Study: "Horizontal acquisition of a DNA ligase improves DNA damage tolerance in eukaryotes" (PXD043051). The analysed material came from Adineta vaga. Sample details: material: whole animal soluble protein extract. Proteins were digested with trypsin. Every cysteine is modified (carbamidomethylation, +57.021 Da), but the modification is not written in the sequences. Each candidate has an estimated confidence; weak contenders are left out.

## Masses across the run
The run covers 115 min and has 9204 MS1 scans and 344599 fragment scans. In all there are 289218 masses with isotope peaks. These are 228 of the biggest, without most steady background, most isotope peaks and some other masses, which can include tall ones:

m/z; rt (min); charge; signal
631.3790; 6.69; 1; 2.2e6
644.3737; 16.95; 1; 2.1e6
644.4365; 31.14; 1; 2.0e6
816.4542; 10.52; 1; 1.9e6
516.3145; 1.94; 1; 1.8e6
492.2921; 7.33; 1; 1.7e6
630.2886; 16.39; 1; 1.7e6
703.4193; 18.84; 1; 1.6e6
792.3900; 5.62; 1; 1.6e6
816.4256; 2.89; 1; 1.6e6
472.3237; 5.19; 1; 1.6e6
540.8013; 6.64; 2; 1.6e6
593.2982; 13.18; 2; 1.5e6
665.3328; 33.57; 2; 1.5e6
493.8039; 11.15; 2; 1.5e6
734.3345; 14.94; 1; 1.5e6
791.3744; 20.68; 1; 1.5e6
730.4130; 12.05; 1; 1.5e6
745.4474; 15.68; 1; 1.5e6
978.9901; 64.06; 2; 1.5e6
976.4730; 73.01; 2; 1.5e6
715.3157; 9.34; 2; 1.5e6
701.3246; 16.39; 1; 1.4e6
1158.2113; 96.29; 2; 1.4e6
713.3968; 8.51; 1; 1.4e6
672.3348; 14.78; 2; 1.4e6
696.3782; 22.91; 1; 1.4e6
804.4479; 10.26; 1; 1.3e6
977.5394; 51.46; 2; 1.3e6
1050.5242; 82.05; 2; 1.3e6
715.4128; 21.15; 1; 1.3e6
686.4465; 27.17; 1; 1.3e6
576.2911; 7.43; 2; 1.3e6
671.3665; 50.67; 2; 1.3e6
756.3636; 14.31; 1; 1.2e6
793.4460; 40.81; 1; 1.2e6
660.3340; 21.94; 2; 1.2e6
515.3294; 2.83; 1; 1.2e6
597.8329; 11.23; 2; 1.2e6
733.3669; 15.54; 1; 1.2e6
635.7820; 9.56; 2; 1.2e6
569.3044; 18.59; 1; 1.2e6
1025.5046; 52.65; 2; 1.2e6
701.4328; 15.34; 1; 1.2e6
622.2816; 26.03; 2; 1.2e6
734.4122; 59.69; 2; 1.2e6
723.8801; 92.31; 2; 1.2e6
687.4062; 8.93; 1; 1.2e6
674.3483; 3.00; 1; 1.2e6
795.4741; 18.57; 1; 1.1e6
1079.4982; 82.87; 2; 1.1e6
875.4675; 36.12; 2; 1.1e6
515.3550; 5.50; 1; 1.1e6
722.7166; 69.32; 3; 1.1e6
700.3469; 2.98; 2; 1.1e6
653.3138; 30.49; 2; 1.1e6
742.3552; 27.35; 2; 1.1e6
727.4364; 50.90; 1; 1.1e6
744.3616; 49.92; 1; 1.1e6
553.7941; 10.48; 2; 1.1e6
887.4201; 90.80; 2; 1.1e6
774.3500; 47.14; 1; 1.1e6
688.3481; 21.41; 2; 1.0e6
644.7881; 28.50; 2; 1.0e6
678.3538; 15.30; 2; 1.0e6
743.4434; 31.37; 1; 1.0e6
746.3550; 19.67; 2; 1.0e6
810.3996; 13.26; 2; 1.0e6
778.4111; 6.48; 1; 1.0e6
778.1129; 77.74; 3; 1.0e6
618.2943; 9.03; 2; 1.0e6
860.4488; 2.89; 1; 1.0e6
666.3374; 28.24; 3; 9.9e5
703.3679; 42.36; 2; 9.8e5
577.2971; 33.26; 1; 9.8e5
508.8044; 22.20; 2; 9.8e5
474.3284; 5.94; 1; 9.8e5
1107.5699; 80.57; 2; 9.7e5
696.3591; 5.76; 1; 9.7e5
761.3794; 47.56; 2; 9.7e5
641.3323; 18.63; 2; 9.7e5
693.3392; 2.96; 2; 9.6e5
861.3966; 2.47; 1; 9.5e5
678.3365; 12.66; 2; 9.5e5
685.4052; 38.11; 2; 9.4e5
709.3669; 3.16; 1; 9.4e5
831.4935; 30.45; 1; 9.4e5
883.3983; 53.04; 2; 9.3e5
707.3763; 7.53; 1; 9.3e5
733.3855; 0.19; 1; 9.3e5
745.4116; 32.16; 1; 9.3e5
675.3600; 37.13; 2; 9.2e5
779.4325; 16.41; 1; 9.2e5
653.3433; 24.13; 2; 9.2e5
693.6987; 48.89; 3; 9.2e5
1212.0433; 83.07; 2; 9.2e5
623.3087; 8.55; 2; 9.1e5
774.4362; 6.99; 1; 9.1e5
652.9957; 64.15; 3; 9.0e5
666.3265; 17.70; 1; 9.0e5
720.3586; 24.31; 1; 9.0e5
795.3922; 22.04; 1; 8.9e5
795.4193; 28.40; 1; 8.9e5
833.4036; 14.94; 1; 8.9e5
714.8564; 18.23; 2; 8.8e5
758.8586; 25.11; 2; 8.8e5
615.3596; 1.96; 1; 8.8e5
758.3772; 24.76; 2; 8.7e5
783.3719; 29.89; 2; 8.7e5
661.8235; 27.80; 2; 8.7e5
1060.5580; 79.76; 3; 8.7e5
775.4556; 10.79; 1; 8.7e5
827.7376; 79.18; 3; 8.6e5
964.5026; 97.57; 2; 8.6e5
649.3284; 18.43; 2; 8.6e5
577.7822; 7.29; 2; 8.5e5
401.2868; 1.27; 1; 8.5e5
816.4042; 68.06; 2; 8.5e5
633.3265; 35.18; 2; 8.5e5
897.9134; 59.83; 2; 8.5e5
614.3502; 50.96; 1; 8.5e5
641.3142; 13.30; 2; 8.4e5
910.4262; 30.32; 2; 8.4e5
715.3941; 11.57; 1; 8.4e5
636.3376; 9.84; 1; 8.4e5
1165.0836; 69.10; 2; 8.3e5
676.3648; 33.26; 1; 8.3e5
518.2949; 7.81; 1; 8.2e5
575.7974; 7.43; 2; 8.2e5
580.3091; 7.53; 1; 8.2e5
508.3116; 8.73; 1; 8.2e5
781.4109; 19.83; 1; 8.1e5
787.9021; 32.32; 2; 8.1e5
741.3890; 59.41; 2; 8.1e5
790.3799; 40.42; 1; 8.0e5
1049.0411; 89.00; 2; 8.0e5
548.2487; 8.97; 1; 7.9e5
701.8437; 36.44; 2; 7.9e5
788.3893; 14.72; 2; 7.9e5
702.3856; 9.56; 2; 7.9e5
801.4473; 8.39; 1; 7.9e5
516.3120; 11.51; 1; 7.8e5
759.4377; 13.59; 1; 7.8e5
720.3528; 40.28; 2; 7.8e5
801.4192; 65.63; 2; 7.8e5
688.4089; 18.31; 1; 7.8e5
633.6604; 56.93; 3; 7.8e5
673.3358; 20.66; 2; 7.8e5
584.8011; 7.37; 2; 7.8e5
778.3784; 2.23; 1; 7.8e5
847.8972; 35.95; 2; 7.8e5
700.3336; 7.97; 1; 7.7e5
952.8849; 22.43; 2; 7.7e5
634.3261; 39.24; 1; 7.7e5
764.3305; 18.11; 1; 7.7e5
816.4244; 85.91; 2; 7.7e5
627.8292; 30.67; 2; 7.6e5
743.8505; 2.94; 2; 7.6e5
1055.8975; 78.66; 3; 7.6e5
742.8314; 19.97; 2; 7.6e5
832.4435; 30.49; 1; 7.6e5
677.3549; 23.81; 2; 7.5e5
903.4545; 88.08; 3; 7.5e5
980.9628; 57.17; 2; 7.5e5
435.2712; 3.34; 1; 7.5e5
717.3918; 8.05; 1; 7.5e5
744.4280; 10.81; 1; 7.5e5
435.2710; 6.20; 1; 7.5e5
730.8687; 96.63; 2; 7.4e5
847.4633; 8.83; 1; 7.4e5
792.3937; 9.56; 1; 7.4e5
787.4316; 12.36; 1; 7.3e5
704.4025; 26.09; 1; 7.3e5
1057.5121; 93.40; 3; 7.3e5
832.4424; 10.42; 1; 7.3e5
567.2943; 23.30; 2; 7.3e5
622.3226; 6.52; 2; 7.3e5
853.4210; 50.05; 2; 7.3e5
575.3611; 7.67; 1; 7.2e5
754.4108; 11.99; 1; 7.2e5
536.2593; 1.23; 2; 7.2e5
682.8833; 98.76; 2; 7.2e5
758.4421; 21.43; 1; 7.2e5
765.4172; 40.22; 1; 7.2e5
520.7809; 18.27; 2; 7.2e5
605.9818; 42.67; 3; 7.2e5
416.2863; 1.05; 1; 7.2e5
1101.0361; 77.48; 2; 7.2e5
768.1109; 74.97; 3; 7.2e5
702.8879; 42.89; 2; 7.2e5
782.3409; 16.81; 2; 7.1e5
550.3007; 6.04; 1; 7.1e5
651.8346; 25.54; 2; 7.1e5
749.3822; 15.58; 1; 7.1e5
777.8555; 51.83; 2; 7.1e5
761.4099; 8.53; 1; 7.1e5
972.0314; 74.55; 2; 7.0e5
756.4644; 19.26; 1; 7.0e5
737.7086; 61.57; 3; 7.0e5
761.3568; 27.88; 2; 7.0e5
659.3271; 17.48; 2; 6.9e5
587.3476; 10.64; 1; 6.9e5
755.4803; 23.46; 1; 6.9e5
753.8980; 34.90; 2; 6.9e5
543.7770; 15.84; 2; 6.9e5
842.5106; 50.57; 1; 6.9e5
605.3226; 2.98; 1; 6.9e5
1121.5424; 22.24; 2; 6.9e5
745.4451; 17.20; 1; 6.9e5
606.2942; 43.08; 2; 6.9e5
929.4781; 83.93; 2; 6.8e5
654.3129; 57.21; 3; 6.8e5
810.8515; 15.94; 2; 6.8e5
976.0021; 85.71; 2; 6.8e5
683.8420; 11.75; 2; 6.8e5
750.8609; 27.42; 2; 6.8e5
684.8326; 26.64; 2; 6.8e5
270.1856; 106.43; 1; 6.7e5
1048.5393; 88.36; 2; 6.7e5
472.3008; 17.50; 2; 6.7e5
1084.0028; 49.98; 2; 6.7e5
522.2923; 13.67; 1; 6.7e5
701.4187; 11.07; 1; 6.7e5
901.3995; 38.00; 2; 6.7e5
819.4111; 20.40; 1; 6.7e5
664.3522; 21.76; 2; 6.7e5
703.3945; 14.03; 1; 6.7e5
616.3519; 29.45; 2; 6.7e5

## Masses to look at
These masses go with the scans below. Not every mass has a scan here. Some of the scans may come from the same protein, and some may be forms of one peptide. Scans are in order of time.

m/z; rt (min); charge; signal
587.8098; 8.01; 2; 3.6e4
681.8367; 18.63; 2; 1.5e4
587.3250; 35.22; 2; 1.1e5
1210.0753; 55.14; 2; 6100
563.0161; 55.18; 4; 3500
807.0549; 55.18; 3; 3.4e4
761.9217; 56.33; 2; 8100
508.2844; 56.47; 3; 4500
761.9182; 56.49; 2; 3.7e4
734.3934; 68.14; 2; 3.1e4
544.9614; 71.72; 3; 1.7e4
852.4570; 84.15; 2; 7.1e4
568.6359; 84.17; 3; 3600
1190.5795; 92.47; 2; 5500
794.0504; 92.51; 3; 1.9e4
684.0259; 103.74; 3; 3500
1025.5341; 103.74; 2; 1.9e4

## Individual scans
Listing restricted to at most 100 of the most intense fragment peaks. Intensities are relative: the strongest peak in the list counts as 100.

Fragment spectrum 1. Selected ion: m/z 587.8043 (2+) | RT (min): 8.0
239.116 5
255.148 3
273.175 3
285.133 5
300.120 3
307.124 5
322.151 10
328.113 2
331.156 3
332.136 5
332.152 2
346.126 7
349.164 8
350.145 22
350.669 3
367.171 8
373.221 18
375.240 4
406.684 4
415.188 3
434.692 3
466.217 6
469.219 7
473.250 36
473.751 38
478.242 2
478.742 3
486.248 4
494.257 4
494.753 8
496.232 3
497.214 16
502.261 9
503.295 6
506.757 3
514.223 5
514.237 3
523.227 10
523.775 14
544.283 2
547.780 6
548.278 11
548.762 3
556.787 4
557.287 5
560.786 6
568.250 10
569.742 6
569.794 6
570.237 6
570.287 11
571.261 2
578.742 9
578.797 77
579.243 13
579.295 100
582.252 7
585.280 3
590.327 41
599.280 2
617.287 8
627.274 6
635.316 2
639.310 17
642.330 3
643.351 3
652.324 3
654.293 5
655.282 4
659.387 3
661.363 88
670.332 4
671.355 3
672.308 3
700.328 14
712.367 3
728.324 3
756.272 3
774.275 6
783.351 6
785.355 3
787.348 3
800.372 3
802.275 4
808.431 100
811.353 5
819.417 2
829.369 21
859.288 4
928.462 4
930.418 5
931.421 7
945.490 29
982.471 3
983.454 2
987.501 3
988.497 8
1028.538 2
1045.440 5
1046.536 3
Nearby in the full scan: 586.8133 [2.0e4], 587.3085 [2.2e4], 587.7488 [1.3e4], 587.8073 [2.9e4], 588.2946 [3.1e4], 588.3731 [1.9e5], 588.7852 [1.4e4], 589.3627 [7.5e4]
Assigned peaks: y3 at 375.240 | y4 at 503.295 | y5 at 590.327 | y6 at 661.363 | y7 at 808.431 | y8 at 945.490 | y8²⁺ at 473.250 | y9 at 1046.536 | y9²⁺ at 523.775 | b3 at 367.171 | b4 at 514.237 | b5 at 585.280 | b6 at 672.308 | b7 at 800.372 | y6-H2O at 643.351 | y8-NH3 at 928.462 | y9-H2O at 1028.538 | b3-H2O at 349.164 | b3-NH3 at 350.145 | b4-H2O at 496.232 | b4-NH3 at 497.214 | b5-NH3 at 568.250 | b6-H2O at 654.293 | b6-NH3 at 655.282 | b7-NH3 at 783.351 | b9-H2O at 982.471 | b9-NH3 at 983.454 | a4 at 486.248 | a5 at 557.287 | precursor-H2O²⁺ at 578.797 | precursor-NH3²⁺ at 579.295 | int(TH) at 239.116 | int(HF) at 285.133 | y8²⁺ isotope at 473.751
Proposed peptide: QTHFASQVTR, probability 99%
From: Cytosolic purine 5'-nucleotidase (BJG266_LOCUS25176, A0A814U6R4, Adineta steineri)

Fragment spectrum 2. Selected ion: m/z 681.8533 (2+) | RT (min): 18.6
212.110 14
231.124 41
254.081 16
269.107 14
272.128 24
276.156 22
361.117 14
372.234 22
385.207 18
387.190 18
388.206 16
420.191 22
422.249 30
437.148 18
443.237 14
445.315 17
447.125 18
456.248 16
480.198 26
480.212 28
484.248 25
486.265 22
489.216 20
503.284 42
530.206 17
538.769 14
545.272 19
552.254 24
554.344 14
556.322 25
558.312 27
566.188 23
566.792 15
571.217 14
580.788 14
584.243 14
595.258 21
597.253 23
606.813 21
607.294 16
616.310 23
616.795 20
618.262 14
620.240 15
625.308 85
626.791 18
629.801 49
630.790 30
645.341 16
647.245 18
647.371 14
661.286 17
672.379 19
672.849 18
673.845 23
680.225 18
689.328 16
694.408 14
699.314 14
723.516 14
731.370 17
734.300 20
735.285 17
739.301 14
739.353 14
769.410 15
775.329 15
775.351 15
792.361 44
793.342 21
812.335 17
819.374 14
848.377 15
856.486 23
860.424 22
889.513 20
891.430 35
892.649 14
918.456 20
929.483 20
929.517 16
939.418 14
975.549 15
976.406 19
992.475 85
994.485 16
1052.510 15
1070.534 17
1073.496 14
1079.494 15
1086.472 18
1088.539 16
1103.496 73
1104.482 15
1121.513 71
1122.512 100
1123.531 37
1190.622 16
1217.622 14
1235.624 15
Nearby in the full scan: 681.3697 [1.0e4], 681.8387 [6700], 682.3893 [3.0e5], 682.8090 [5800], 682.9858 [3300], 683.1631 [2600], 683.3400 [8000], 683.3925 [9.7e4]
Assigned peaks: y2 at 276.156 | y4 at 503.284 | y6 at 792.361 | y7 at 891.430 | y8 at 992.475 | y9 at 1121.513 | y10²⁺ at 625.308 | b6 at 731.370 | b7 at 860.424 | y4-NH3 at 486.265 | y6-NH3 at 775.329 | y9-H2O at 1103.496 | y9-NH3 at 1104.482 | y9-H2O²⁺ at 552.254 | y10-H2O²⁺ at 616.310 | y10-NH3²⁺ at 616.795 | b9-NH3 at 1070.534 | precursor-H2O²⁺ at 672.849
Proposed peptide: LKETVCENIEK, probability 99%
From: Cytosolic purine 5'-nucleotidase (BJG266_LOCUS25176, A0A814U6R4, Adineta steineri)

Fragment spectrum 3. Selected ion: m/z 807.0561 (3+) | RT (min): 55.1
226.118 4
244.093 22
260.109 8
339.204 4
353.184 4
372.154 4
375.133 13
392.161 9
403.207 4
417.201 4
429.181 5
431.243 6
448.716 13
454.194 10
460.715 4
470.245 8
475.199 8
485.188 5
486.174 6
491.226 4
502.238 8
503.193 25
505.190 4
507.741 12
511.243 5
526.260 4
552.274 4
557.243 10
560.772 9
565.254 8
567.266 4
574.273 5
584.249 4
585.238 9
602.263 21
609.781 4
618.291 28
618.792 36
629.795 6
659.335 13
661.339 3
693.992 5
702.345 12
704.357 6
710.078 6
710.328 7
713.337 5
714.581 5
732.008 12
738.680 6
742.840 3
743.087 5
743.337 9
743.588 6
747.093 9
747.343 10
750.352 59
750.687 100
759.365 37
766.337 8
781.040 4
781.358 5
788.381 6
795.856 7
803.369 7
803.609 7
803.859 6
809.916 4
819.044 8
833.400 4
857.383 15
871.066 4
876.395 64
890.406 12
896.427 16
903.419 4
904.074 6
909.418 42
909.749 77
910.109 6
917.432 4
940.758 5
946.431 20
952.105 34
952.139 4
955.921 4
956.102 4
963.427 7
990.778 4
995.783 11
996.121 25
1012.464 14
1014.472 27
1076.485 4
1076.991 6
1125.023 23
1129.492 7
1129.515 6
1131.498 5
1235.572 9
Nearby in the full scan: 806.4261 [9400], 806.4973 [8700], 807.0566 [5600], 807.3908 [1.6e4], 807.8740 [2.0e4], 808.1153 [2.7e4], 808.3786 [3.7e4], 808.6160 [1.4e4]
Assigned peaks: y3 at 431.243 | y5 at 659.335 | y6 at 788.381 | y7 at 917.432 | y8 at 1014.472 | y8²⁺ at 507.741 | y9 at 1129.492 | y9²⁺ at 565.254 | y15²⁺ at 890.406 | y16²⁺ at 955.921 | y17²⁺ at 1012.464 | y18²⁺ at 1076.485 | y19²⁺ at 1125.023 | y19³⁺ at 750.352 | y19³⁺ isotope at 750.687 | y18²⁺ isotope at 1076.991
Proposed peptide: AVPQLMPHESTVDPEEPMHFK, probability 90%
From: Cytosolic purine 5'-nucleotidase (BJG266_LOCUS25176, A0A814U6R4, Adineta steineri)

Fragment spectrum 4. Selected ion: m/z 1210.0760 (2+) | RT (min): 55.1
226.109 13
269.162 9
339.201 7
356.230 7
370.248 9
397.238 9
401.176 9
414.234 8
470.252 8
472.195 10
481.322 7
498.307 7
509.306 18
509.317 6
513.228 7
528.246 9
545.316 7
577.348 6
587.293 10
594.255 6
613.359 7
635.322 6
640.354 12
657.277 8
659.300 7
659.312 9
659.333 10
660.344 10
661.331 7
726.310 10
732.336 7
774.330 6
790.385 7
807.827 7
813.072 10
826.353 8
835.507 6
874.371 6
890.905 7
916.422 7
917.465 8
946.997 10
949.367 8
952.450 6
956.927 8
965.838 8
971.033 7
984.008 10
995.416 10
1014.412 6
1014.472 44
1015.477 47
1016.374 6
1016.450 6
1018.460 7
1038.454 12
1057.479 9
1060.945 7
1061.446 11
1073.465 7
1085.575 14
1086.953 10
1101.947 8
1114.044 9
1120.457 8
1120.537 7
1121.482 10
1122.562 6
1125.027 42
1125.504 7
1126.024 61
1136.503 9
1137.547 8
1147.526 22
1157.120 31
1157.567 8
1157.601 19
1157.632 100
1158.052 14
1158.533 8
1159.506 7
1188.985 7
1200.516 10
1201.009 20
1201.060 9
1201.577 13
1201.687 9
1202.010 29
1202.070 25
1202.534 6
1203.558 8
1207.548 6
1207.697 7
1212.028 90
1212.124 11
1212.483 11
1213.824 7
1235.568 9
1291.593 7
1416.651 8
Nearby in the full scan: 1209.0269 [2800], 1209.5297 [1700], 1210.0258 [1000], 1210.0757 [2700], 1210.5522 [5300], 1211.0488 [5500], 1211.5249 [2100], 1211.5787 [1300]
The same neutral mass as scan 3, in a different charge state and at about the same time. Shared peaks include scan 3's y5, y8 and y19²⁺.
Assigned peaks: y5 at 659.333 | y8 at 1014.472 | y12 at 1416.651 | y19²⁺ at 1125.027 | b5 at 509.306 | b6 at 640.354 | b11-H2O²⁺ at 587.293 | precursor-H2O²⁺ at 1201.060 | precursor-NH3²⁺ at 1201.577 | y8 isotope at 1015.477 | precursor-NH3²⁺ isotope at 1202.070
Proposed peptide: AVPQLMPHESTVDPEEPMHFK, probability 90%
From: Cytosolic purine 5'-nucleotidase (BJG266_LOCUS25176, A0A814U6R4, Adineta steineri)

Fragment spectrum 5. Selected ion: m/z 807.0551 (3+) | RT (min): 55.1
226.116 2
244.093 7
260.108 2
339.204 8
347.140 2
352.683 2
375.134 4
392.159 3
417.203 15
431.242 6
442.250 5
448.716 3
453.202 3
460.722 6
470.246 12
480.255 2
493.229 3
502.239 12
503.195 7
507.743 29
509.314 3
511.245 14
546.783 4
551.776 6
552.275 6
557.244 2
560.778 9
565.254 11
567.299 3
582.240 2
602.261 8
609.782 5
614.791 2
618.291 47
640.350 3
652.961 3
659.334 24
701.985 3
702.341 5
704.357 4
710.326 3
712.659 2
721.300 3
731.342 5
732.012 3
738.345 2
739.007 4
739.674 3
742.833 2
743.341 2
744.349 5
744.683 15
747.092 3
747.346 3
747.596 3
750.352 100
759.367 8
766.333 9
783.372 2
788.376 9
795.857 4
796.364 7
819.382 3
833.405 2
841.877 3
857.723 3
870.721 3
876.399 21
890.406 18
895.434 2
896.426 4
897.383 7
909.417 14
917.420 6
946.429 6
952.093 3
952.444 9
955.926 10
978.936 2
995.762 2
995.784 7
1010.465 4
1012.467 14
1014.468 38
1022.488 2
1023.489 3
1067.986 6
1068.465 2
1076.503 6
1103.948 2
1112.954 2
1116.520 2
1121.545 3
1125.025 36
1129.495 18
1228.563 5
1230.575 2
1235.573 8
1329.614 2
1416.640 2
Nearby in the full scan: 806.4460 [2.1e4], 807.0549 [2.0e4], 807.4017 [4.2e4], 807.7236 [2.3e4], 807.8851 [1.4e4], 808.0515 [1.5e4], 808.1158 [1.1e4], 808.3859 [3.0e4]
The same precursor as scan 3 and at about the same time. Shared peaks include scan 3's y9, y9²⁺, y15²⁺, y16²⁺, y17²⁺, y18²⁺, y19²⁺ and y19³⁺.
Assigned peaks: y3 at 431.242 | y5 at 659.334 | y6 at 788.376 | y7 at 917.420 | y8 at 1014.468 | y8²⁺ at 507.743 | y9 at 1129.495 | y9²⁺ at 565.254 | y10 at 1228.563 | y10²⁺ at 614.791 | y11 at 1329.614 | y12 at 1416.640 | y14²⁺ at 841.877 | y15²⁺ at 890.406 | y16²⁺ at 955.926 | y17²⁺ at 1012.467 | y18²⁺ at 1076.503 | y19²⁺ at 1125.025 | y19³⁺ at 750.352 | y20³⁺ at 783.372 | b5 at 509.314 | b6 at 640.350 | y18-NH3²⁺ at 1067.986 | y19-NH3²⁺ at 1116.520 | int(PQL) at 339.204 | int(PEEP) at 453.202 | int(PQLM) at 470.246 | int(PQLMP) at 567.299 | int(PQLMPH) at 704.357 | int(PEEPMH) at 721.300
Proposed peptide: AVPQLMPHESTVDPEEPMHFK, probability 99%
From: Cytosolic purine 5'-nucleotidase (BJG266_LOCUS25176, A0A814U6R4, Adineta steineri)

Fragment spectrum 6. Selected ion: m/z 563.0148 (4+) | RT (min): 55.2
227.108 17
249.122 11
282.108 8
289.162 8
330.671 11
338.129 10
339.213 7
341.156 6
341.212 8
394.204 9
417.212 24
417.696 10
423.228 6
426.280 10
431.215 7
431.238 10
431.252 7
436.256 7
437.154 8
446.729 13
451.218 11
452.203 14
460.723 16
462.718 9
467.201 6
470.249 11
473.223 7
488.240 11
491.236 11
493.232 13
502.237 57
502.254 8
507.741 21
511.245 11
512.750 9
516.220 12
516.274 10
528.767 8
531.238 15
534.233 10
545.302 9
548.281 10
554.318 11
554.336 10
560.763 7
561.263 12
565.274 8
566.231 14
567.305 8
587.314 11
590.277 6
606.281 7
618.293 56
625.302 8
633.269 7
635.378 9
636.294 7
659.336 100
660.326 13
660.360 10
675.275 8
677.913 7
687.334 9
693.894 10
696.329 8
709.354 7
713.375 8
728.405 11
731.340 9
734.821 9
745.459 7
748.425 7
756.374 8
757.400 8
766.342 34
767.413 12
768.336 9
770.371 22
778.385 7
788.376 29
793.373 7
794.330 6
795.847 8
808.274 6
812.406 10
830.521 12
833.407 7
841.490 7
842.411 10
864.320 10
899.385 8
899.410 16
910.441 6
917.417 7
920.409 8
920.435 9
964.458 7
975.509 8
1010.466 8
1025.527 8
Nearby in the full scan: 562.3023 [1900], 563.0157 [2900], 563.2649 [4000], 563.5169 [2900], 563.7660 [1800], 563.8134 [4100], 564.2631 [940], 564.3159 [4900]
Compared with scan 5, the neutral mass is about 170.11 Da lighter. The two peak together, so the shorter may have broken off the longer in the ion source. Recurring here: scan 5's y3, y5, y6, y7 and y8²⁺. Shifted by that mass: scan 5's b6 to 470.249 (b4 here).
Assigned peaks: y3 at 431.238 | y5 at 659.336 | y6 at 788.376 | y7 at 917.417 | y8²⁺ at 507.741 | b4 at 470.249 | b5 at 567.305 | b7 at 833.407 | b8 at 920.435 | b8²⁺ at 460.723 | b9²⁺ at 511.245 | b11²⁺ at 618.293 | b13²⁺ at 731.340 | b14²⁺ at 795.847 | y6-H2O at 770.371 | y7-H2O at 899.410 | y10-NH3²⁺ at 606.281 | b6-NH3 at 687.334 | b8-NH3²⁺ at 452.203 | b9-H2O²⁺ at 502.237
Proposed peptide: PQLMPHESTVDPEEPMHFK, probability 99%
From: Cytosolic purine 5'-nucleotidase (BJG266_LOCUS25176, A0A814U6R4, Adineta steineri)

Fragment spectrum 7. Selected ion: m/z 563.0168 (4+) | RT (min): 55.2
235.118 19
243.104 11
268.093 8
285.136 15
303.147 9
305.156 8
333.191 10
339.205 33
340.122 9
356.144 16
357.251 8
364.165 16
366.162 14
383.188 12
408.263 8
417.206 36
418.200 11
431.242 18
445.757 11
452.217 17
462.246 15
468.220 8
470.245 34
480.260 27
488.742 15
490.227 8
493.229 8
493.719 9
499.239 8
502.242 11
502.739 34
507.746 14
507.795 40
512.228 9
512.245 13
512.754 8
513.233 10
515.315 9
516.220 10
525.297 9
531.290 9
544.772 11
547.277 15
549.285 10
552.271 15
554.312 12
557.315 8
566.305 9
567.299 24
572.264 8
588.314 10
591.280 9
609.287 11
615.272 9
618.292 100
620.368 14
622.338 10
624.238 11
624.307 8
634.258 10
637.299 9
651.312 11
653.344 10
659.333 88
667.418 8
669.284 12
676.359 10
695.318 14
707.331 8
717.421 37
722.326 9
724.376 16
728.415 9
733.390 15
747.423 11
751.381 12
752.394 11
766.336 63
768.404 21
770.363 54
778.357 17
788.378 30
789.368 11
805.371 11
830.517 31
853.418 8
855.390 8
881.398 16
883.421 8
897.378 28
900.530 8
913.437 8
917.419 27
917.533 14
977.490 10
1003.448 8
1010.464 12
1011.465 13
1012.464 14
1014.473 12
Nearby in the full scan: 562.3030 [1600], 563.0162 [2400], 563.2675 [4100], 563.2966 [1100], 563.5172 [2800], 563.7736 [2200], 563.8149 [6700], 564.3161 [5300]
The same precursor as scan 6 and at about the same time. Shared peaks include that scan's b4, b5, b11²⁺, y3, y5, y6, y7 and y8²⁺.
Assigned peaks: y3 at 431.242 | y5 at 659.333 | y6 at 788.378 | y7 at 917.419 | y8 at 1014.473 | y8²⁺ at 507.746 | y17²⁺ at 1012.464 | b3 at 339.205 | b4 at 470.245 | b5 at 567.299 | b7²⁺ at 417.206 | b11²⁺ at 618.292 | y6-H2O at 770.363 | y15-H2O²⁺ at 881.398 | b5-H2O at 549.285 | b9-H2O²⁺ at 502.242 | b10-NH3²⁺ at 552.271 | b11-H2O²⁺ at 609.287 | b13-H2O²⁺ at 722.326 | int(PEE) at 356.144 | int(PHE) at 364.165 | int(MPH) at 366.162 | int(PMHF) at 513.233 | int(PHESTV) at 651.312
Proposed peptide: PQLMPHESTVDPEEPMHFK, probability 99%
From: Cytosolic purine 5'-nucleotidase (BJG266_LOCUS25176, A0A814U6R4, Adineta steineri)

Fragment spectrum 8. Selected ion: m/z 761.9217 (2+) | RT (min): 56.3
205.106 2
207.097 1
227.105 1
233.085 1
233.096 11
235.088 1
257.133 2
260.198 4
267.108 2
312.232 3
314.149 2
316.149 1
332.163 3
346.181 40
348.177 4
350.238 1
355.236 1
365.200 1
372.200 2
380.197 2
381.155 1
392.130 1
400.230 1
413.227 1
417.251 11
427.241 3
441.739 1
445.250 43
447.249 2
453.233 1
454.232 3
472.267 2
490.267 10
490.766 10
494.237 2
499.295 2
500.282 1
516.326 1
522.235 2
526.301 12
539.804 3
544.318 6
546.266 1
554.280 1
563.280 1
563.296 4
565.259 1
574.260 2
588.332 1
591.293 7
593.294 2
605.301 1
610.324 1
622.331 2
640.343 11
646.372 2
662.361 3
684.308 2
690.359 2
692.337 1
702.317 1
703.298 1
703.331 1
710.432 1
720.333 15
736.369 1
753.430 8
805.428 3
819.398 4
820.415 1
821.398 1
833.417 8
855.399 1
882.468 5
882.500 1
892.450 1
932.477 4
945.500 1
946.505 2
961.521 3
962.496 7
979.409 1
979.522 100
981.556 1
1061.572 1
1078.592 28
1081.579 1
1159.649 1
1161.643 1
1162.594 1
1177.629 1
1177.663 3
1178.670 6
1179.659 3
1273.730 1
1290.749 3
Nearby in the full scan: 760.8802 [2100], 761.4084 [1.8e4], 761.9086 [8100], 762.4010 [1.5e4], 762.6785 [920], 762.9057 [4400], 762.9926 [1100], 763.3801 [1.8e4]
Assigned peaks: y2 at 260.198 | y4 at 526.301 | y5 at 640.343 | y6 at 753.430 | y7 at 882.468 | y7²⁺ at 441.739 | y8 at 979.522 | y8²⁺ at 490.267 | y9 at 1078.592 | y9²⁺ at 539.804 | y10 at 1177.663 | y11 at 1290.749 | b2 at 233.096 | b3 at 346.181 | b4 at 445.250 | b5 at 544.318 | y5-H2O at 622.331 | y8-H2O at 961.521 | y8-NH3 at 962.496 | y9-NH3 at 1061.572 | y10-H2O at 1159.649 | y11-NH3 at 1273.730 | b4-H2O at 427.241 | a5 at 516.326 | int(PE) at 227.105 | int(HE) at 267.108 | int(LVV) at 312.232 | int(HEL) at 380.197 | int(NHE) at 381.155 | int(PELN) at 454.232 | int(ELNH) at 494.237 | int(PELNH) at 591.293 | int(PELNHE) at 720.333 | y8²⁺ isotope at 490.766
Proposed peptide: TMLVVPELNHELK, probability 99%
From: Cytosolic purine 5'-nucleotidase (BJG266_LOCUS25176, A0A814U6R4, Adineta steineri)

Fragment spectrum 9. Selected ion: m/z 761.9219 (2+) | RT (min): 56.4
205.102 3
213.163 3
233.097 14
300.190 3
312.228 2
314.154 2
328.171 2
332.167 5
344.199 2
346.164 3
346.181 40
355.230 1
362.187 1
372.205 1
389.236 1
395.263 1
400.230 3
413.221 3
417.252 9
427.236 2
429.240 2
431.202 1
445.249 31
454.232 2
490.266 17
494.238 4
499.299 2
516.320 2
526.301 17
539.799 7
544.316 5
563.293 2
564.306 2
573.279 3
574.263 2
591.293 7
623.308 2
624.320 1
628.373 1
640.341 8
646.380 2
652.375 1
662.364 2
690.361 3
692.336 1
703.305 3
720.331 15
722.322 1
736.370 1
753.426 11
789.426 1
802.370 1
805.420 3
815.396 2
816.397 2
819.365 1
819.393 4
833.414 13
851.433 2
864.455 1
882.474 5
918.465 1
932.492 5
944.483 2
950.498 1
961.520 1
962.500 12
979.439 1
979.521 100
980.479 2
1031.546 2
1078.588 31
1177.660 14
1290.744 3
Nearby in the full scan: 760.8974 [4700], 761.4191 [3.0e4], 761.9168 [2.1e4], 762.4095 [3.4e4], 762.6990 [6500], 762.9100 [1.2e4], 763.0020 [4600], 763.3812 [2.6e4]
Same precursor as scan 8 and at about the same time. The peaks in common include that scan's y6, y7, y8, y8²⁺, y9, y9²⁺, y10 and y11.
Assigned peaks: y3 at 389.236 | y4 at 526.301 | y5 at 640.341 | y6 at 753.426 | y7 at 882.474 | y8 at 979.521 | y8²⁺ at 490.266 | y9 at 1078.588 | y9²⁺ at 539.799 | y10 at 1177.660 | y11 at 1290.744 | b2 at 233.097 | b3 at 346.181 | b4 at 445.249 | b5 at 544.316 | y5-NH3 at 623.308 | y7-H2O at 864.455 | y8-H2O at 961.520 | y8-NH3 at 962.500 | b3-H2O at 328.171 | b4-H2O at 427.236 | a2 at 205.102 | a4 at 417.252 | a5 at 516.320 | int(LVV) at 312.228 | int(MLV) at 344.199 | int(PELN) at 454.232 | int(ELNH) at 494.238 | int(PELNH) at 591.293 | int(PELNHE) at 720.331
Proposed peptide: TMLVVPELNHELK, probability 99%
From: Cytosolic purine 5'-nucleotidase (BJG266_LOCUS25176, A0A814U6R4, Adineta steineri)

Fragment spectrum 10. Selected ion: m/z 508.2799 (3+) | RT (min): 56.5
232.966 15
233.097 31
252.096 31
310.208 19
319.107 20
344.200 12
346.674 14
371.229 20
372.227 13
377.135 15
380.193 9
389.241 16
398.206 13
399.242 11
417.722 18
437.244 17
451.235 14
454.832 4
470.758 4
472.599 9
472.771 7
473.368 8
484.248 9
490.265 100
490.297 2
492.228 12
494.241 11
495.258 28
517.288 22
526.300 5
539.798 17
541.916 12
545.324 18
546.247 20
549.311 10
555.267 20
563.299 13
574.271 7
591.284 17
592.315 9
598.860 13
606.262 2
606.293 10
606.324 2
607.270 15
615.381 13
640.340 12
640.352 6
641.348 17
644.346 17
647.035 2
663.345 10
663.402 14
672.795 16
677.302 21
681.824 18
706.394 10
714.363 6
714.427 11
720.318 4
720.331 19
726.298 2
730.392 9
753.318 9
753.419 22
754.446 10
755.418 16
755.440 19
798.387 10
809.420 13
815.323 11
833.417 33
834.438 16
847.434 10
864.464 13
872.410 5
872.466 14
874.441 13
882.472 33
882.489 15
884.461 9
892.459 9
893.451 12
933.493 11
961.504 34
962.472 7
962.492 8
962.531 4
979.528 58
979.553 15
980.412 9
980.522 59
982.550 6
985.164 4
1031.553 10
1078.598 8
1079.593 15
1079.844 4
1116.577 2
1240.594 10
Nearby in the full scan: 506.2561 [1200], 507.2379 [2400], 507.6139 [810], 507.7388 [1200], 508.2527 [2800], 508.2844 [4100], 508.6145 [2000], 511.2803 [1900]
Same neutral mass as scan 8, at another charge and at about the same time. Shared peaks include that scan's y4, y5, y6, y7, y8, y8²⁺, y9 and y9²⁺.
Assigned peaks: y3 at 389.241 | y4 at 526.300 | y5 at 640.340 | y6 at 753.419 | y7 at 882.472 | y8 at 979.528 | y8²⁺ at 490.265 | y9 at 1078.598 | y9²⁺ at 539.798 | b2 at 233.097 | y3-H2O at 371.229 | y7-H2O at 864.464 | y8-H2O at 961.504 | y8-NH3 at 962.492 | b9-NH3 at 980.522 | b10-H2O at 1116.577 | int(MLV) at 344.200 | int(HEL) at 380.193 | int(ELNH) at 494.241 | int(PELNHE) at 720.331
Proposed peptide: TMLVVPELNHELK, probability 99%
From: Cytosolic purine 5'-nucleotidase (BJG266_LOCUS25176, A0A814U6R4, Adineta steineri)

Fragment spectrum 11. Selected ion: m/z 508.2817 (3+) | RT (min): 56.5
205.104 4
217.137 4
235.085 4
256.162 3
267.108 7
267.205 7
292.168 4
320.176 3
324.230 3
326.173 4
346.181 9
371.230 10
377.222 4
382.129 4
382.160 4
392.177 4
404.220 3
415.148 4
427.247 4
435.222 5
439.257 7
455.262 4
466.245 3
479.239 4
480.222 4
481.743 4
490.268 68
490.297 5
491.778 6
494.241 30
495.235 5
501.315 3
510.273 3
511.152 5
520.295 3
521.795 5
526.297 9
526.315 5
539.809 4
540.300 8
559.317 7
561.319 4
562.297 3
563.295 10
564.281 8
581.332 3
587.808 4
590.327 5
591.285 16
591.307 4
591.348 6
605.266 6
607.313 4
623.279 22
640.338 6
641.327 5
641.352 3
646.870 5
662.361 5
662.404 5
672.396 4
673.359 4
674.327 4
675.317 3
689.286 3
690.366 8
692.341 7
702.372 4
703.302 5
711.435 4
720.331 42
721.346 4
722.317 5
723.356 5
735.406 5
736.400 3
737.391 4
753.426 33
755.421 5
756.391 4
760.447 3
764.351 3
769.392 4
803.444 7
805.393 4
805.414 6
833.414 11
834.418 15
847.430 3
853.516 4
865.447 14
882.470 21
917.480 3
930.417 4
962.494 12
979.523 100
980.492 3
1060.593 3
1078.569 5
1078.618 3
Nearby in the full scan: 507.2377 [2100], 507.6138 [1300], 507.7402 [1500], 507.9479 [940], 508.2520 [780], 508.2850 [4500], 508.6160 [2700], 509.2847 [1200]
The same precursor as scan 10 and at about the same time. The peaks in common include that scan's y4, y5, y6, y7, y8, y8²⁺ and y9²⁺.
Assigned peaks: y4 at 526.297 | y5 at 640.338 | y6 at 753.426 | y6²⁺ at 377.222 | y7 at 882.470 | y8 at 979.523 | y8²⁺ at 490.268 | y9 at 1078.569 | y9²⁺ at 539.809 | b3 at 346.181 | y3-H2O at 371.230 | y6-H2O at 735.406 | y6-NH3 at 736.400 | y7-NH3 at 865.447 | y8-NH3 at 962.494 | y8-NH3²⁺ at 481.743 | y9-H2O at 1060.593 | b5-H2O at 526.315 | a2 at 205.104 | int(HE) at 267.108 | int(VPE) at 326.173 | int(VPEL) at 439.257 | int(PELNHE) at 720.331
Proposed peptide: TMLVVPELNHELK, probability 99%
From: Cytosolic purine 5'-nucleotidase (BJG266_LOCUS25176, A0A814U6R4, Adineta steineri)

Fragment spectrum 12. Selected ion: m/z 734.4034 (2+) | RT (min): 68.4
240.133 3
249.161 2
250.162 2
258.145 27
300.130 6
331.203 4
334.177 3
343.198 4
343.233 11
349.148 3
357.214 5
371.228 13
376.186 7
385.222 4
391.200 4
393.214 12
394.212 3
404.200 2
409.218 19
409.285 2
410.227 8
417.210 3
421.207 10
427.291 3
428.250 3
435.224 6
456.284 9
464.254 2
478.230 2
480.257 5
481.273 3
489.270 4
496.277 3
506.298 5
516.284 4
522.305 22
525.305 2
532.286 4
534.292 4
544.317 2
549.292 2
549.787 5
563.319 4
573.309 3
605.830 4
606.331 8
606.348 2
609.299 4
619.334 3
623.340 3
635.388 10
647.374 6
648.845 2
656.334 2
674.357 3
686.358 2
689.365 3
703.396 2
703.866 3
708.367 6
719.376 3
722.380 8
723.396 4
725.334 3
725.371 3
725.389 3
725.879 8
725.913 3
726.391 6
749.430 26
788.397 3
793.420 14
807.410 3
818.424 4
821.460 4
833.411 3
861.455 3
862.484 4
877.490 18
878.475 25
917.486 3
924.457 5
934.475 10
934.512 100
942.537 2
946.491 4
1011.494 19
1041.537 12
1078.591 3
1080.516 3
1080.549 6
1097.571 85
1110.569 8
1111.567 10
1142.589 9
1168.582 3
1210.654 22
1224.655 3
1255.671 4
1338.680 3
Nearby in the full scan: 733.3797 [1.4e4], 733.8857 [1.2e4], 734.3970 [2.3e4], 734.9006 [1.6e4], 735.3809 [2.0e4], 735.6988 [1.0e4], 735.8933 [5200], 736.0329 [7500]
Assigned peaks: y3 at 409.218 | y4 at 522.305 | y5 at 635.388 | y6 at 749.430 | y7 at 877.490 | y8 at 934.512 | y9 at 1097.571 | y9²⁺ at 549.292 | y10 at 1210.654 | y10²⁺ at 605.830 | b3 at 258.145 | b4 at 371.228 | b5 at 534.292 | b7 at 719.376 | b8 at 833.411 | b9 at 946.491 | y8-NH3 at 917.486 | y9-NH3 at 1080.549 | b3-H2O at 240.133 | b5-H2O at 516.284 | b6-H2O at 573.309 | a4 at 343.233 | a5 at 506.298 | precursor-H2O²⁺ at 725.389 | precursor-NH3²⁺ at 725.879 | int(GQN) at 300.130 | int(IYG) at 334.177 | int(YGQ) at 349.148 | int(NILS) at 428.250
Proposed peptide: TGVIYGQNILSFR, probability 99%
From: Cytosolic purine 5'-nucleotidase (BJG266_LOCUS25176, A0A814U6R4, Adineta steineri)

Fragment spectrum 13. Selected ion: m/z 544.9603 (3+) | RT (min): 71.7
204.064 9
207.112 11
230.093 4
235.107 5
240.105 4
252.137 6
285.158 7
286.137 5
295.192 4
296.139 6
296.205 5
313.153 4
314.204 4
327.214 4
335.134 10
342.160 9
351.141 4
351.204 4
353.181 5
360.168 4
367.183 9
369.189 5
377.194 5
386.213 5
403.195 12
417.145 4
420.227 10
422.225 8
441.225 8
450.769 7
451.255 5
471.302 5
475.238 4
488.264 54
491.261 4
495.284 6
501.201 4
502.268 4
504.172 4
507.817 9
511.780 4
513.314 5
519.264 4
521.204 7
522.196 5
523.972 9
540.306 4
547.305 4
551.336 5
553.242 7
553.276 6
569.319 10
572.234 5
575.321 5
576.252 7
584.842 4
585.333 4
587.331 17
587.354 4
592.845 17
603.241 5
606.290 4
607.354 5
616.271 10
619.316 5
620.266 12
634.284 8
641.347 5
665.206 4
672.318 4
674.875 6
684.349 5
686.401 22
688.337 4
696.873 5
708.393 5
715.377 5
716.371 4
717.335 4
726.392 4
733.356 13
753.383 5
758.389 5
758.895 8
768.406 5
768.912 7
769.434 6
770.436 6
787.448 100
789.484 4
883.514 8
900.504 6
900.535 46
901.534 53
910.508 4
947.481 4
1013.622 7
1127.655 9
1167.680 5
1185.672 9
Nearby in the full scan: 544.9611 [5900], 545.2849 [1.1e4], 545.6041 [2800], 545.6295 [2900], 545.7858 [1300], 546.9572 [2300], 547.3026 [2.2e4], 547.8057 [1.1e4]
Assigned peaks: y3 at 351.204 | y4 at 488.264 | y5 at 587.331 | y6 at 686.401 | y7 at 787.448 | y8 at 900.535 | y8²⁺ at 450.769 | y9 at 1013.622 | y10 at 1127.655 | y11²⁺ at 592.845 | b3 at 286.137 | b6 at 620.266 | b7 at 733.356 | b9 at 947.481 | y7-H2O at 769.434 | y8-NH3 at 883.514 | y14-NH3²⁺ at 758.895 | b6-NH3 at 603.241 | int(AY-CO) at 207.112 | int(AY) at 235.107 | int(GNI) at 285.158 | int(YGN) at 335.134 | int(HGF) at 342.160 | int(VHGF) at 441.225
Proposed peptide: VDAYGNILTVVHGFK, probability 99%
From: Cytosolic purine 5'-nucleotidase (BJG266_LOCUS25176, A0A814U6R4, Adineta steineri)

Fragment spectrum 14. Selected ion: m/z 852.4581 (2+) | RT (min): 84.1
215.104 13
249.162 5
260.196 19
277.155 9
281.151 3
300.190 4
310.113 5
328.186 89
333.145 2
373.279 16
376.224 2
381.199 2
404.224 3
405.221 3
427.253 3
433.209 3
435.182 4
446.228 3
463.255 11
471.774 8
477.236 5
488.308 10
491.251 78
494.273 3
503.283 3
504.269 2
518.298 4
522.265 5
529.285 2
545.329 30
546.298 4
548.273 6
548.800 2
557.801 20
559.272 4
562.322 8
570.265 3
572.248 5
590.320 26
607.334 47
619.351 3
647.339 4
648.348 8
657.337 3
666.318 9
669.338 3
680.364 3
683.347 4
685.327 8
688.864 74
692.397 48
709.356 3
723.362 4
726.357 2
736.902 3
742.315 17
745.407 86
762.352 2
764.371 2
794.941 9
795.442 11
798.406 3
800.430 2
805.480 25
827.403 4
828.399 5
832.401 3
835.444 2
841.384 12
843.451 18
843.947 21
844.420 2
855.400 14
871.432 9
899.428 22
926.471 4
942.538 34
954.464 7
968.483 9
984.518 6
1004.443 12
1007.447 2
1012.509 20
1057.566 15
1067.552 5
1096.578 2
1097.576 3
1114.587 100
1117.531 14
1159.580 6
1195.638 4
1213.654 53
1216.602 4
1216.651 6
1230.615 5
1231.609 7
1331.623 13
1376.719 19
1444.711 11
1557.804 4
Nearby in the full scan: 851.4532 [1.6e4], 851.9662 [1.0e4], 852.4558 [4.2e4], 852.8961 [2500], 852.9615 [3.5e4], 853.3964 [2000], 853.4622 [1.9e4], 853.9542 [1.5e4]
Assigned peaks: y2 at 260.196 | y3 at 373.279 | y4 at 488.308 | y5 at 545.329 | y6 at 692.397 | y7 at 805.480 | y8 at 942.538 | y8²⁺ at 471.774 | y9 at 1057.566 | y9²⁺ at 529.285 | y10 at 1114.587 | y10²⁺ at 557.801 | y11 at 1213.654 | y11²⁺ at 607.334 | y12 at 1376.719 | y12²⁺ at 688.864 | y13²⁺ at 745.407 | y14²⁺ at 794.941 | b2 at 215.104 | b3 at 328.186 | b4 at 491.251 | b5 at 590.320 | b6 at 647.339 | b8 at 899.428 | b9 at 1012.509 | b10 at 1159.580 | b11 at 1216.602 | b12 at 1331.623 | b12²⁺ at 666.318 | b13 at 1444.711 | b14 at 1557.804 | y8-NH3²⁺ at 463.255 | y10-H2O at 1096.578 | y11-H2O at 1195.638 | a3 at 300.190 | a5 at 562.322 | a8 at 871.432 | a9 at 984.518 | precursor-H2O²⁺ at 843.451 | precursor-NH3²⁺ at 843.947 | int(LY) at 277.155 | int(GDH) at 310.113 | int(VLY) at 376.224 | int(IFGD) at 433.209 | y14²⁺ isotope at 795.442 | y10-H2O isotope at 1097.576
Proposed peptide: DVLYVGDHIFGDIIK, probability 99%
From: Cytosolic purine 5'-nucleotidase (BJG266_LOCUS25176, A0A814U6R4, Adineta steineri)

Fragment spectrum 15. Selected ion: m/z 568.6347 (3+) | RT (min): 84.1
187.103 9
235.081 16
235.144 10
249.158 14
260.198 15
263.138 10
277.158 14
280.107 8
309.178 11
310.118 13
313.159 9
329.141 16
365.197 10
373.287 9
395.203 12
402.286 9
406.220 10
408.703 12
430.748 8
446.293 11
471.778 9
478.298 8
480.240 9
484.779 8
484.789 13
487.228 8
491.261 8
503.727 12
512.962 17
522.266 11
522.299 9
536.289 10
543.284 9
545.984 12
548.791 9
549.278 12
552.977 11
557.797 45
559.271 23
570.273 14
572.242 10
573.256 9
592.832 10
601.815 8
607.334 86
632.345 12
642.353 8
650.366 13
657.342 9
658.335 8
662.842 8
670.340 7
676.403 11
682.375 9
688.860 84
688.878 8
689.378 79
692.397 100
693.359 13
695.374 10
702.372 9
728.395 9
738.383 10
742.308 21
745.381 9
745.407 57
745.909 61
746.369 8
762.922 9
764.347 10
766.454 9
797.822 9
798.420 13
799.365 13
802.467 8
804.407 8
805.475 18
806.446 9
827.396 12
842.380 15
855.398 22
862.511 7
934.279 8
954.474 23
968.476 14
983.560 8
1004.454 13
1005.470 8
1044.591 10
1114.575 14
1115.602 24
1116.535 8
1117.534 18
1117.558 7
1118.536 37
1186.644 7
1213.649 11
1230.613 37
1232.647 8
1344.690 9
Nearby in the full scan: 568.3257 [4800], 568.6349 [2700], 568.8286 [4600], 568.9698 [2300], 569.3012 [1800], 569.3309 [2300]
The same neutral mass as scan 14, in a different charge state and at about the same time. Shared peaks include scan 14's y7, y8²⁺, y10, y10²⁺, y11, y11²⁺, y12²⁺ and y13²⁺.
Assigned peaks: y2 at 260.198 | y3 at 373.287 | y6 at 692.397 | y7 at 805.475 | y8²⁺ at 471.778 | y10 at 1114.575 | y10²⁺ at 557.797 | y11 at 1213.649 | y11²⁺ at 607.334 | y12²⁺ at 688.860 | y13²⁺ at 745.407 | y10-H2O²⁺ at 548.791 | y10-NH3²⁺ at 549.278 | y13²⁺ isotope at 745.909
Proposed peptide: DVLYVGDHIFGDIIK, probability 90%
From: Cytosolic purine 5'-nucleotidase (BJG266_LOCUS25176, A0A814U6R4, Adineta steineri)

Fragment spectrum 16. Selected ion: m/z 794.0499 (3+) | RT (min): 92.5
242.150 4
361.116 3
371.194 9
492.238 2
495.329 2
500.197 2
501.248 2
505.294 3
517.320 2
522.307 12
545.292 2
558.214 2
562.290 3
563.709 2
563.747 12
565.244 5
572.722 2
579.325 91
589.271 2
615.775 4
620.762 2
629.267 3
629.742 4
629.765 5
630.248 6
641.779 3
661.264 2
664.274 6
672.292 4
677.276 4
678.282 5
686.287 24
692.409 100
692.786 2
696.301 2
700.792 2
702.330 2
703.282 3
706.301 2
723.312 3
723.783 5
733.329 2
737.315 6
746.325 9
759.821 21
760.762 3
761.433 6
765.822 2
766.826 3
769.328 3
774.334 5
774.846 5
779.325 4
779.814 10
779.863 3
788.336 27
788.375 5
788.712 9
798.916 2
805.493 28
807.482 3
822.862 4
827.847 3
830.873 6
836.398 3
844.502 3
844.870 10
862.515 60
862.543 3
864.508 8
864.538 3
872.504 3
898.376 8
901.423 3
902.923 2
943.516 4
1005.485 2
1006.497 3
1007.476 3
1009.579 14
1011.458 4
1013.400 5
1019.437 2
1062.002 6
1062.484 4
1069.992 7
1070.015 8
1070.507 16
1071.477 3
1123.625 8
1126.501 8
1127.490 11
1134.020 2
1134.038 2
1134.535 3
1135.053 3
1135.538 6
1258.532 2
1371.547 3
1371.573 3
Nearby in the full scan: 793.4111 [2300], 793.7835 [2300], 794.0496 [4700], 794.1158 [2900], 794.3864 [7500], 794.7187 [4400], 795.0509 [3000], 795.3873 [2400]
Assigned peaks: y4 at 522.307 | y5 at 579.325 | y6 at 692.409 | y7 at 805.493 | y8 at 862.515 | y9 at 1009.579 | y9²⁺ at 505.294 | y10 at 1123.625 | y17²⁺ at 1005.485 | y18²⁺ at 1070.015 | y19²⁺ at 1134.038 | b2 at 242.150 | b3 at 371.194 | b6 at 769.328 | b7 at 898.376 | b8 at 1011.458 | b9 at 1126.501 | b9²⁺ at 563.747 | b10²⁺ at 629.267 | b11 at 1371.573 | b11²⁺ at 686.287 | b12²⁺ at 759.821 | b13²⁺ at 788.336 | b14²⁺ at 844.870 | b15²⁺ at 901.423 | y5-NH3 at 562.290 | y8-H2O at 844.502 | b10-NH3²⁺ at 620.762 | b11-H2O²⁺ at 677.276 | b13-H2O²⁺ at 779.325 | b13-NH3²⁺ at 779.814 | precursor-NH3³⁺ at 788.375 | int(DMN) at 361.116 | precursor-NH3³⁺ isotope at 788.712 | y18²⁺ isotope at 1070.507 | y19²⁺ isotope at 1134.535
Proposed peptide: IQECTHELDMNFGLLGSLFR, probability 99%
From: Cytosolic purine 5'-nucleotidase (BJG266_LOCUS25176, A0A814U6R4, Adineta steineri)

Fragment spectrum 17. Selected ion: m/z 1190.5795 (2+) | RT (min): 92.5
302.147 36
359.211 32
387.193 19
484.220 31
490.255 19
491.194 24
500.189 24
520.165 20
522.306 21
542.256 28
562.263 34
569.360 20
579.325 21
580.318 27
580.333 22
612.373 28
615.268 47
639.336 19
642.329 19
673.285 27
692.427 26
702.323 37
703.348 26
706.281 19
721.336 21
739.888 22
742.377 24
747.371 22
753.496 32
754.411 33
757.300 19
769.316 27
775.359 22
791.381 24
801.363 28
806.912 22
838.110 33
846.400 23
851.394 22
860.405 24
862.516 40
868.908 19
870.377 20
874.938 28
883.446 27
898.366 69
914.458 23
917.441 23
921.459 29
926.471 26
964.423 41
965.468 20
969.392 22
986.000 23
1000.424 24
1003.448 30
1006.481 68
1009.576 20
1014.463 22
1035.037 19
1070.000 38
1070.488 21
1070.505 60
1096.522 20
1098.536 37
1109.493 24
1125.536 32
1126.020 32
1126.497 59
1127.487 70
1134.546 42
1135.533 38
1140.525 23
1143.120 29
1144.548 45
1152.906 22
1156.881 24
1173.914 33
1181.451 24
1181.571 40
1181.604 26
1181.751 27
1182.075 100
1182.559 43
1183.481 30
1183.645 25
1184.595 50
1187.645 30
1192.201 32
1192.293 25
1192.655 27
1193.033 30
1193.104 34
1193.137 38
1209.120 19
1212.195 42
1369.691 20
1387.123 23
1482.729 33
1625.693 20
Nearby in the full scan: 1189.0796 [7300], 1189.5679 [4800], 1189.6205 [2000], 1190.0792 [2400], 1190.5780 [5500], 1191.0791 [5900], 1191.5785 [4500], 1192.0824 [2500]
Same neutral mass as scan 16, in a different charge state and at about the same time. Shared peaks include that scan's b6, b7, b9, y4, y5, y8, y9 and y18²⁺.
Assigned peaks: y4 at 522.306 | y5 at 579.325 | y8 at 862.516 | y9 at 1009.576 | y12 at 1369.691 | y15²⁺ at 874.938 | y18²⁺ at 1070.000 | b6 at 769.316 | b7 at 898.366 | b9 at 1126.497 | y19-NH3²⁺ at 1125.536 | b17-H2O²⁺ at 964.423 | a7 at 870.377 | precursor-H2O²⁺ at 1181.571 | precursor-NH3²⁺ at 1182.075 | y18²⁺ isotope at 1070.505
Proposed peptide: IQECTHELDMNFGLLGSLFR, probability 99%
From: Cytosolic purine 5'-nucleotidase (BJG266_LOCUS25176, A0A814U6R4, Adineta steineri)

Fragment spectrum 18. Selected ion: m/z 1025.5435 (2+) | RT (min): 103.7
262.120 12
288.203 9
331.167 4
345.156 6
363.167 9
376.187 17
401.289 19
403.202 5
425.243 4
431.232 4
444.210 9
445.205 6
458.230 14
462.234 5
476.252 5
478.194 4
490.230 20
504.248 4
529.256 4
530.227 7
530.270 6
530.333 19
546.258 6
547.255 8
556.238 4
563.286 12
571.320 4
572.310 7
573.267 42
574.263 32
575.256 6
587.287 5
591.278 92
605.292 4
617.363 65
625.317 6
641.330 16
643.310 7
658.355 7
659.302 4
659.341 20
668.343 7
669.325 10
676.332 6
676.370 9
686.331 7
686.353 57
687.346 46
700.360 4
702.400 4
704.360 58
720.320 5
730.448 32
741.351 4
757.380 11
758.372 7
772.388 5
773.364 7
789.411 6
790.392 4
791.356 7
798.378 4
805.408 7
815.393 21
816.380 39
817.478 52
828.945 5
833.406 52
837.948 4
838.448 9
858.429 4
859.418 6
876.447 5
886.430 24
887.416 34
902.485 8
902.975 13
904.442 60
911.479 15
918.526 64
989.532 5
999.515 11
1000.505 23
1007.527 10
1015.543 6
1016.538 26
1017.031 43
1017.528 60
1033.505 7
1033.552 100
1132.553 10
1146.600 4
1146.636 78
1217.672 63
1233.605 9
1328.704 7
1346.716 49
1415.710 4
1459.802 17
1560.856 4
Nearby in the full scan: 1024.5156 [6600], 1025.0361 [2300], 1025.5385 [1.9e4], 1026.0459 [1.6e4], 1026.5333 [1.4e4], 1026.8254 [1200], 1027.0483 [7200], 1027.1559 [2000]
Assigned peaks: y2 at 288.203 | y3 at 401.289 | y4 at 530.333 | y5 at 617.363 | y6 at 730.448 | y7 at 817.478 | y8 at 918.526 | y9 at 1033.552 | y10 at 1146.636 | y11 at 1217.672 | y12 at 1346.716 | y13 at 1459.802 | y14 at 1560.856 | y15²⁺ at 837.948 | y16²⁺ at 911.479 | b3 at 376.187 | b4 at 490.230 | b5 at 591.278 | b6 at 704.360 | b7 at 833.406 | b8 at 904.442 | b9 at 1017.528 | b10 at 1132.553 | b11 at 1233.605 | y9-H2O at 1015.543 | y12-H2O at 1328.704 | y15-H2O²⁺ at 828.945 | y16-H2O²⁺ at 902.485 | y16-NH3²⁺ at 902.975 | b5-H2O at 573.267 | b6-H2O at 686.353 | b7-H2O at 815.393 | b7-NH3 at 816.380 | b8-H2O at 886.430 | b8-NH3 at 887.416 | b9-H2O at 999.515 | b9-NH3 at 1000.505 | b13-H2O at 1415.710 | a4 at 462.234 | a5 at 563.286 | a6 at 676.370 | a7 at 805.408 | a8 at 876.447 | a9 at 989.532 | precursor-H2O²⁺ at 1016.538 | precursor-NH3²⁺ at 1017.031 | int(FN) at 262.120 | int(FNT-H2O) at 345.156 | int(FNT) at 363.167 | int(LFNT) at 476.252
Proposed peptide: DLFNTLEALDTSISELLR, probability 99%
From: Cytosolic purine 5'-nucleotidase (BJG266_LOCUS25176, A0A814U6R4, Adineta steineri)

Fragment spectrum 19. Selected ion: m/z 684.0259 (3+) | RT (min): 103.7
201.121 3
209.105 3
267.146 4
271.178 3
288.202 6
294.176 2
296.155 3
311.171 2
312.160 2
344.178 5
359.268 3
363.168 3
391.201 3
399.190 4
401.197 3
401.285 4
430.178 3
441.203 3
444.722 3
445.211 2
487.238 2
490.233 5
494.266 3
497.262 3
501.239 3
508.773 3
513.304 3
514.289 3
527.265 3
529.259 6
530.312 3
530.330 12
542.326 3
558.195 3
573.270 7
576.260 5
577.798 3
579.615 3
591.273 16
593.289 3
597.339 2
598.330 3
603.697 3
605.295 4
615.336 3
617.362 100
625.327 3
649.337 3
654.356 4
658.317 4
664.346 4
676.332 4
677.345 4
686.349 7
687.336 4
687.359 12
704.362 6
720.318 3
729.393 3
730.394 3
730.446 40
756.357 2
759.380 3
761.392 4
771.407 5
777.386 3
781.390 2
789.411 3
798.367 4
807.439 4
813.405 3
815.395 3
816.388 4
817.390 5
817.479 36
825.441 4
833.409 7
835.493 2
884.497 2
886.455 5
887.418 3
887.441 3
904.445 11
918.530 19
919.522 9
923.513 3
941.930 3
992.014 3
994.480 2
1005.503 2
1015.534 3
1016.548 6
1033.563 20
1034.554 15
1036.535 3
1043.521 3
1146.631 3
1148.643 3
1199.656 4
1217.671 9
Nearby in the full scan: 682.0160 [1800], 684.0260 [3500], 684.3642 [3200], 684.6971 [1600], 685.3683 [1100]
The same neutral mass as scan 18, at another charge and at about the same time. Shared peaks include that scan's y4, y5, y6, y7, y8, y9, y10 and y11.
Assigned peaks: y2 at 288.202 | y3 at 401.285 | y4 at 530.330 | y5 at 617.362 | y6 at 730.446 | y7 at 817.479 | y8 at 918.530 | y9 at 1033.563 | y10 at 1146.631 | y11 at 1217.671 | y13²⁺ at 730.394 | b4 at 490.233 | b5 at 591.273 | b6 at 704.362 | b7 at 833.409 | b8 at 904.445 | y2-NH3 at 271.178 | y4-NH3 at 513.304 | y9-H2O at 1015.534 | y9-NH3²⁺ at 508.773 | y11-H2O at 1199.656 | b5-H2O at 573.270 | b6-H2O at 686.349 | b6-NH3 at 687.336 | b7-H2O at 815.395 | b7-NH3 at 816.388 | b8-NH3 at 887.418 | a2 at 201.121 | int(FNT) at 363.168
Proposed peptide: DLFNTLEALDTSISELLR, probability 99%
From: Cytosolic purine 5'-nucleotidase (BJG266_LOCUS25176, A0A814U6R4, Adineta steineri)

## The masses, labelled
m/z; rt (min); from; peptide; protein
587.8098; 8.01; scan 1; QTHFASQVTR; Cytosolic purine 5'-nucleotidase (A0A814U6R4)
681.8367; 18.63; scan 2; LKETVCENIEK; Cytosolic purine 5'-nucleotidase (A0A814U6R4)
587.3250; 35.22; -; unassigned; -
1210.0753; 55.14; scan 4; AVPQLMPHESTVDPEEPMHFK; Cytosolic purine 5'-nucleotidase (A0A814U6R4)
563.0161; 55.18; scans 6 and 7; PQLMPHESTVDPEEPMHFK; Cytosolic purine 5'-nucleotidase (A0A814U6R4)
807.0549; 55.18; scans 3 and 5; AVPQLMPHESTVDPEEPMHFK; Cytosolic purine 5'-nucleotidase (A0A814U6R4)
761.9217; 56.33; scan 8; TMLVVPELNHELK; Cytosolic purine 5'-nucleotidase (A0A814U6R4)
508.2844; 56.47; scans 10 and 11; TMLVVPELNHELK; Cytosolic purine 5'-nucleotidase (A0A814U6R4)
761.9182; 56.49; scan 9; TMLVVPELNHELK; Cytosolic purine 5'-nucleotidase (A0A814U6R4)
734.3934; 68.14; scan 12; TGVIYGQNILSFR; Cytosolic purine 5'-nucleotidase (A0A814U6R4)
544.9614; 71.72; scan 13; VDAYGNILTVVHGFK; Cytosolic purine 5'-nucleotidase (A0A814U6R4)
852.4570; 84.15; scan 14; DVLYVGDHIFGDIIK; Cytosolic purine 5'-nucleotidase (A0A814U6R4)
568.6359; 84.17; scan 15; DVLYVGDHIFGDIIK; Cytosolic purine 5'-nucleotidase (A0A814U6R4)
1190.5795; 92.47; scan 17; IQECTHELDMNFGLLGSLFR; Cytosolic purine 5'-nucleotidase (A0A814U6R4)
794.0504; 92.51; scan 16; IQECTHELDMNFGLLGSLFR; Cytosolic purine 5'-nucleotidase (A0A814U6R4)
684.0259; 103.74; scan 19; DLFNTLEALDTSISELLR; Cytosolic purine 5'-nucleotidase (A0A814U6R4)
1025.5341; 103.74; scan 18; DLFNTLEALDTSISELLR; Cytosolic purine 5'-nucleotidase (A0A814U6R4)

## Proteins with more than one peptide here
- Scans 1, 2, 3, 4, 5, 6, 7, 8, 9, 10, 11, 12, 13, 14, 15, 16, 17, 18 and 19: 10 peptides of Cytosolic purine 5'-nucleotidase (BJG266_LOCUS25176, A0A814U6R4, Adineta steineri). These scans cover residues 120-134, 189-201, 220-230, 351-365, 374-386, 393-410, 430-449, 454-463 and 486-506 of its 608 residues.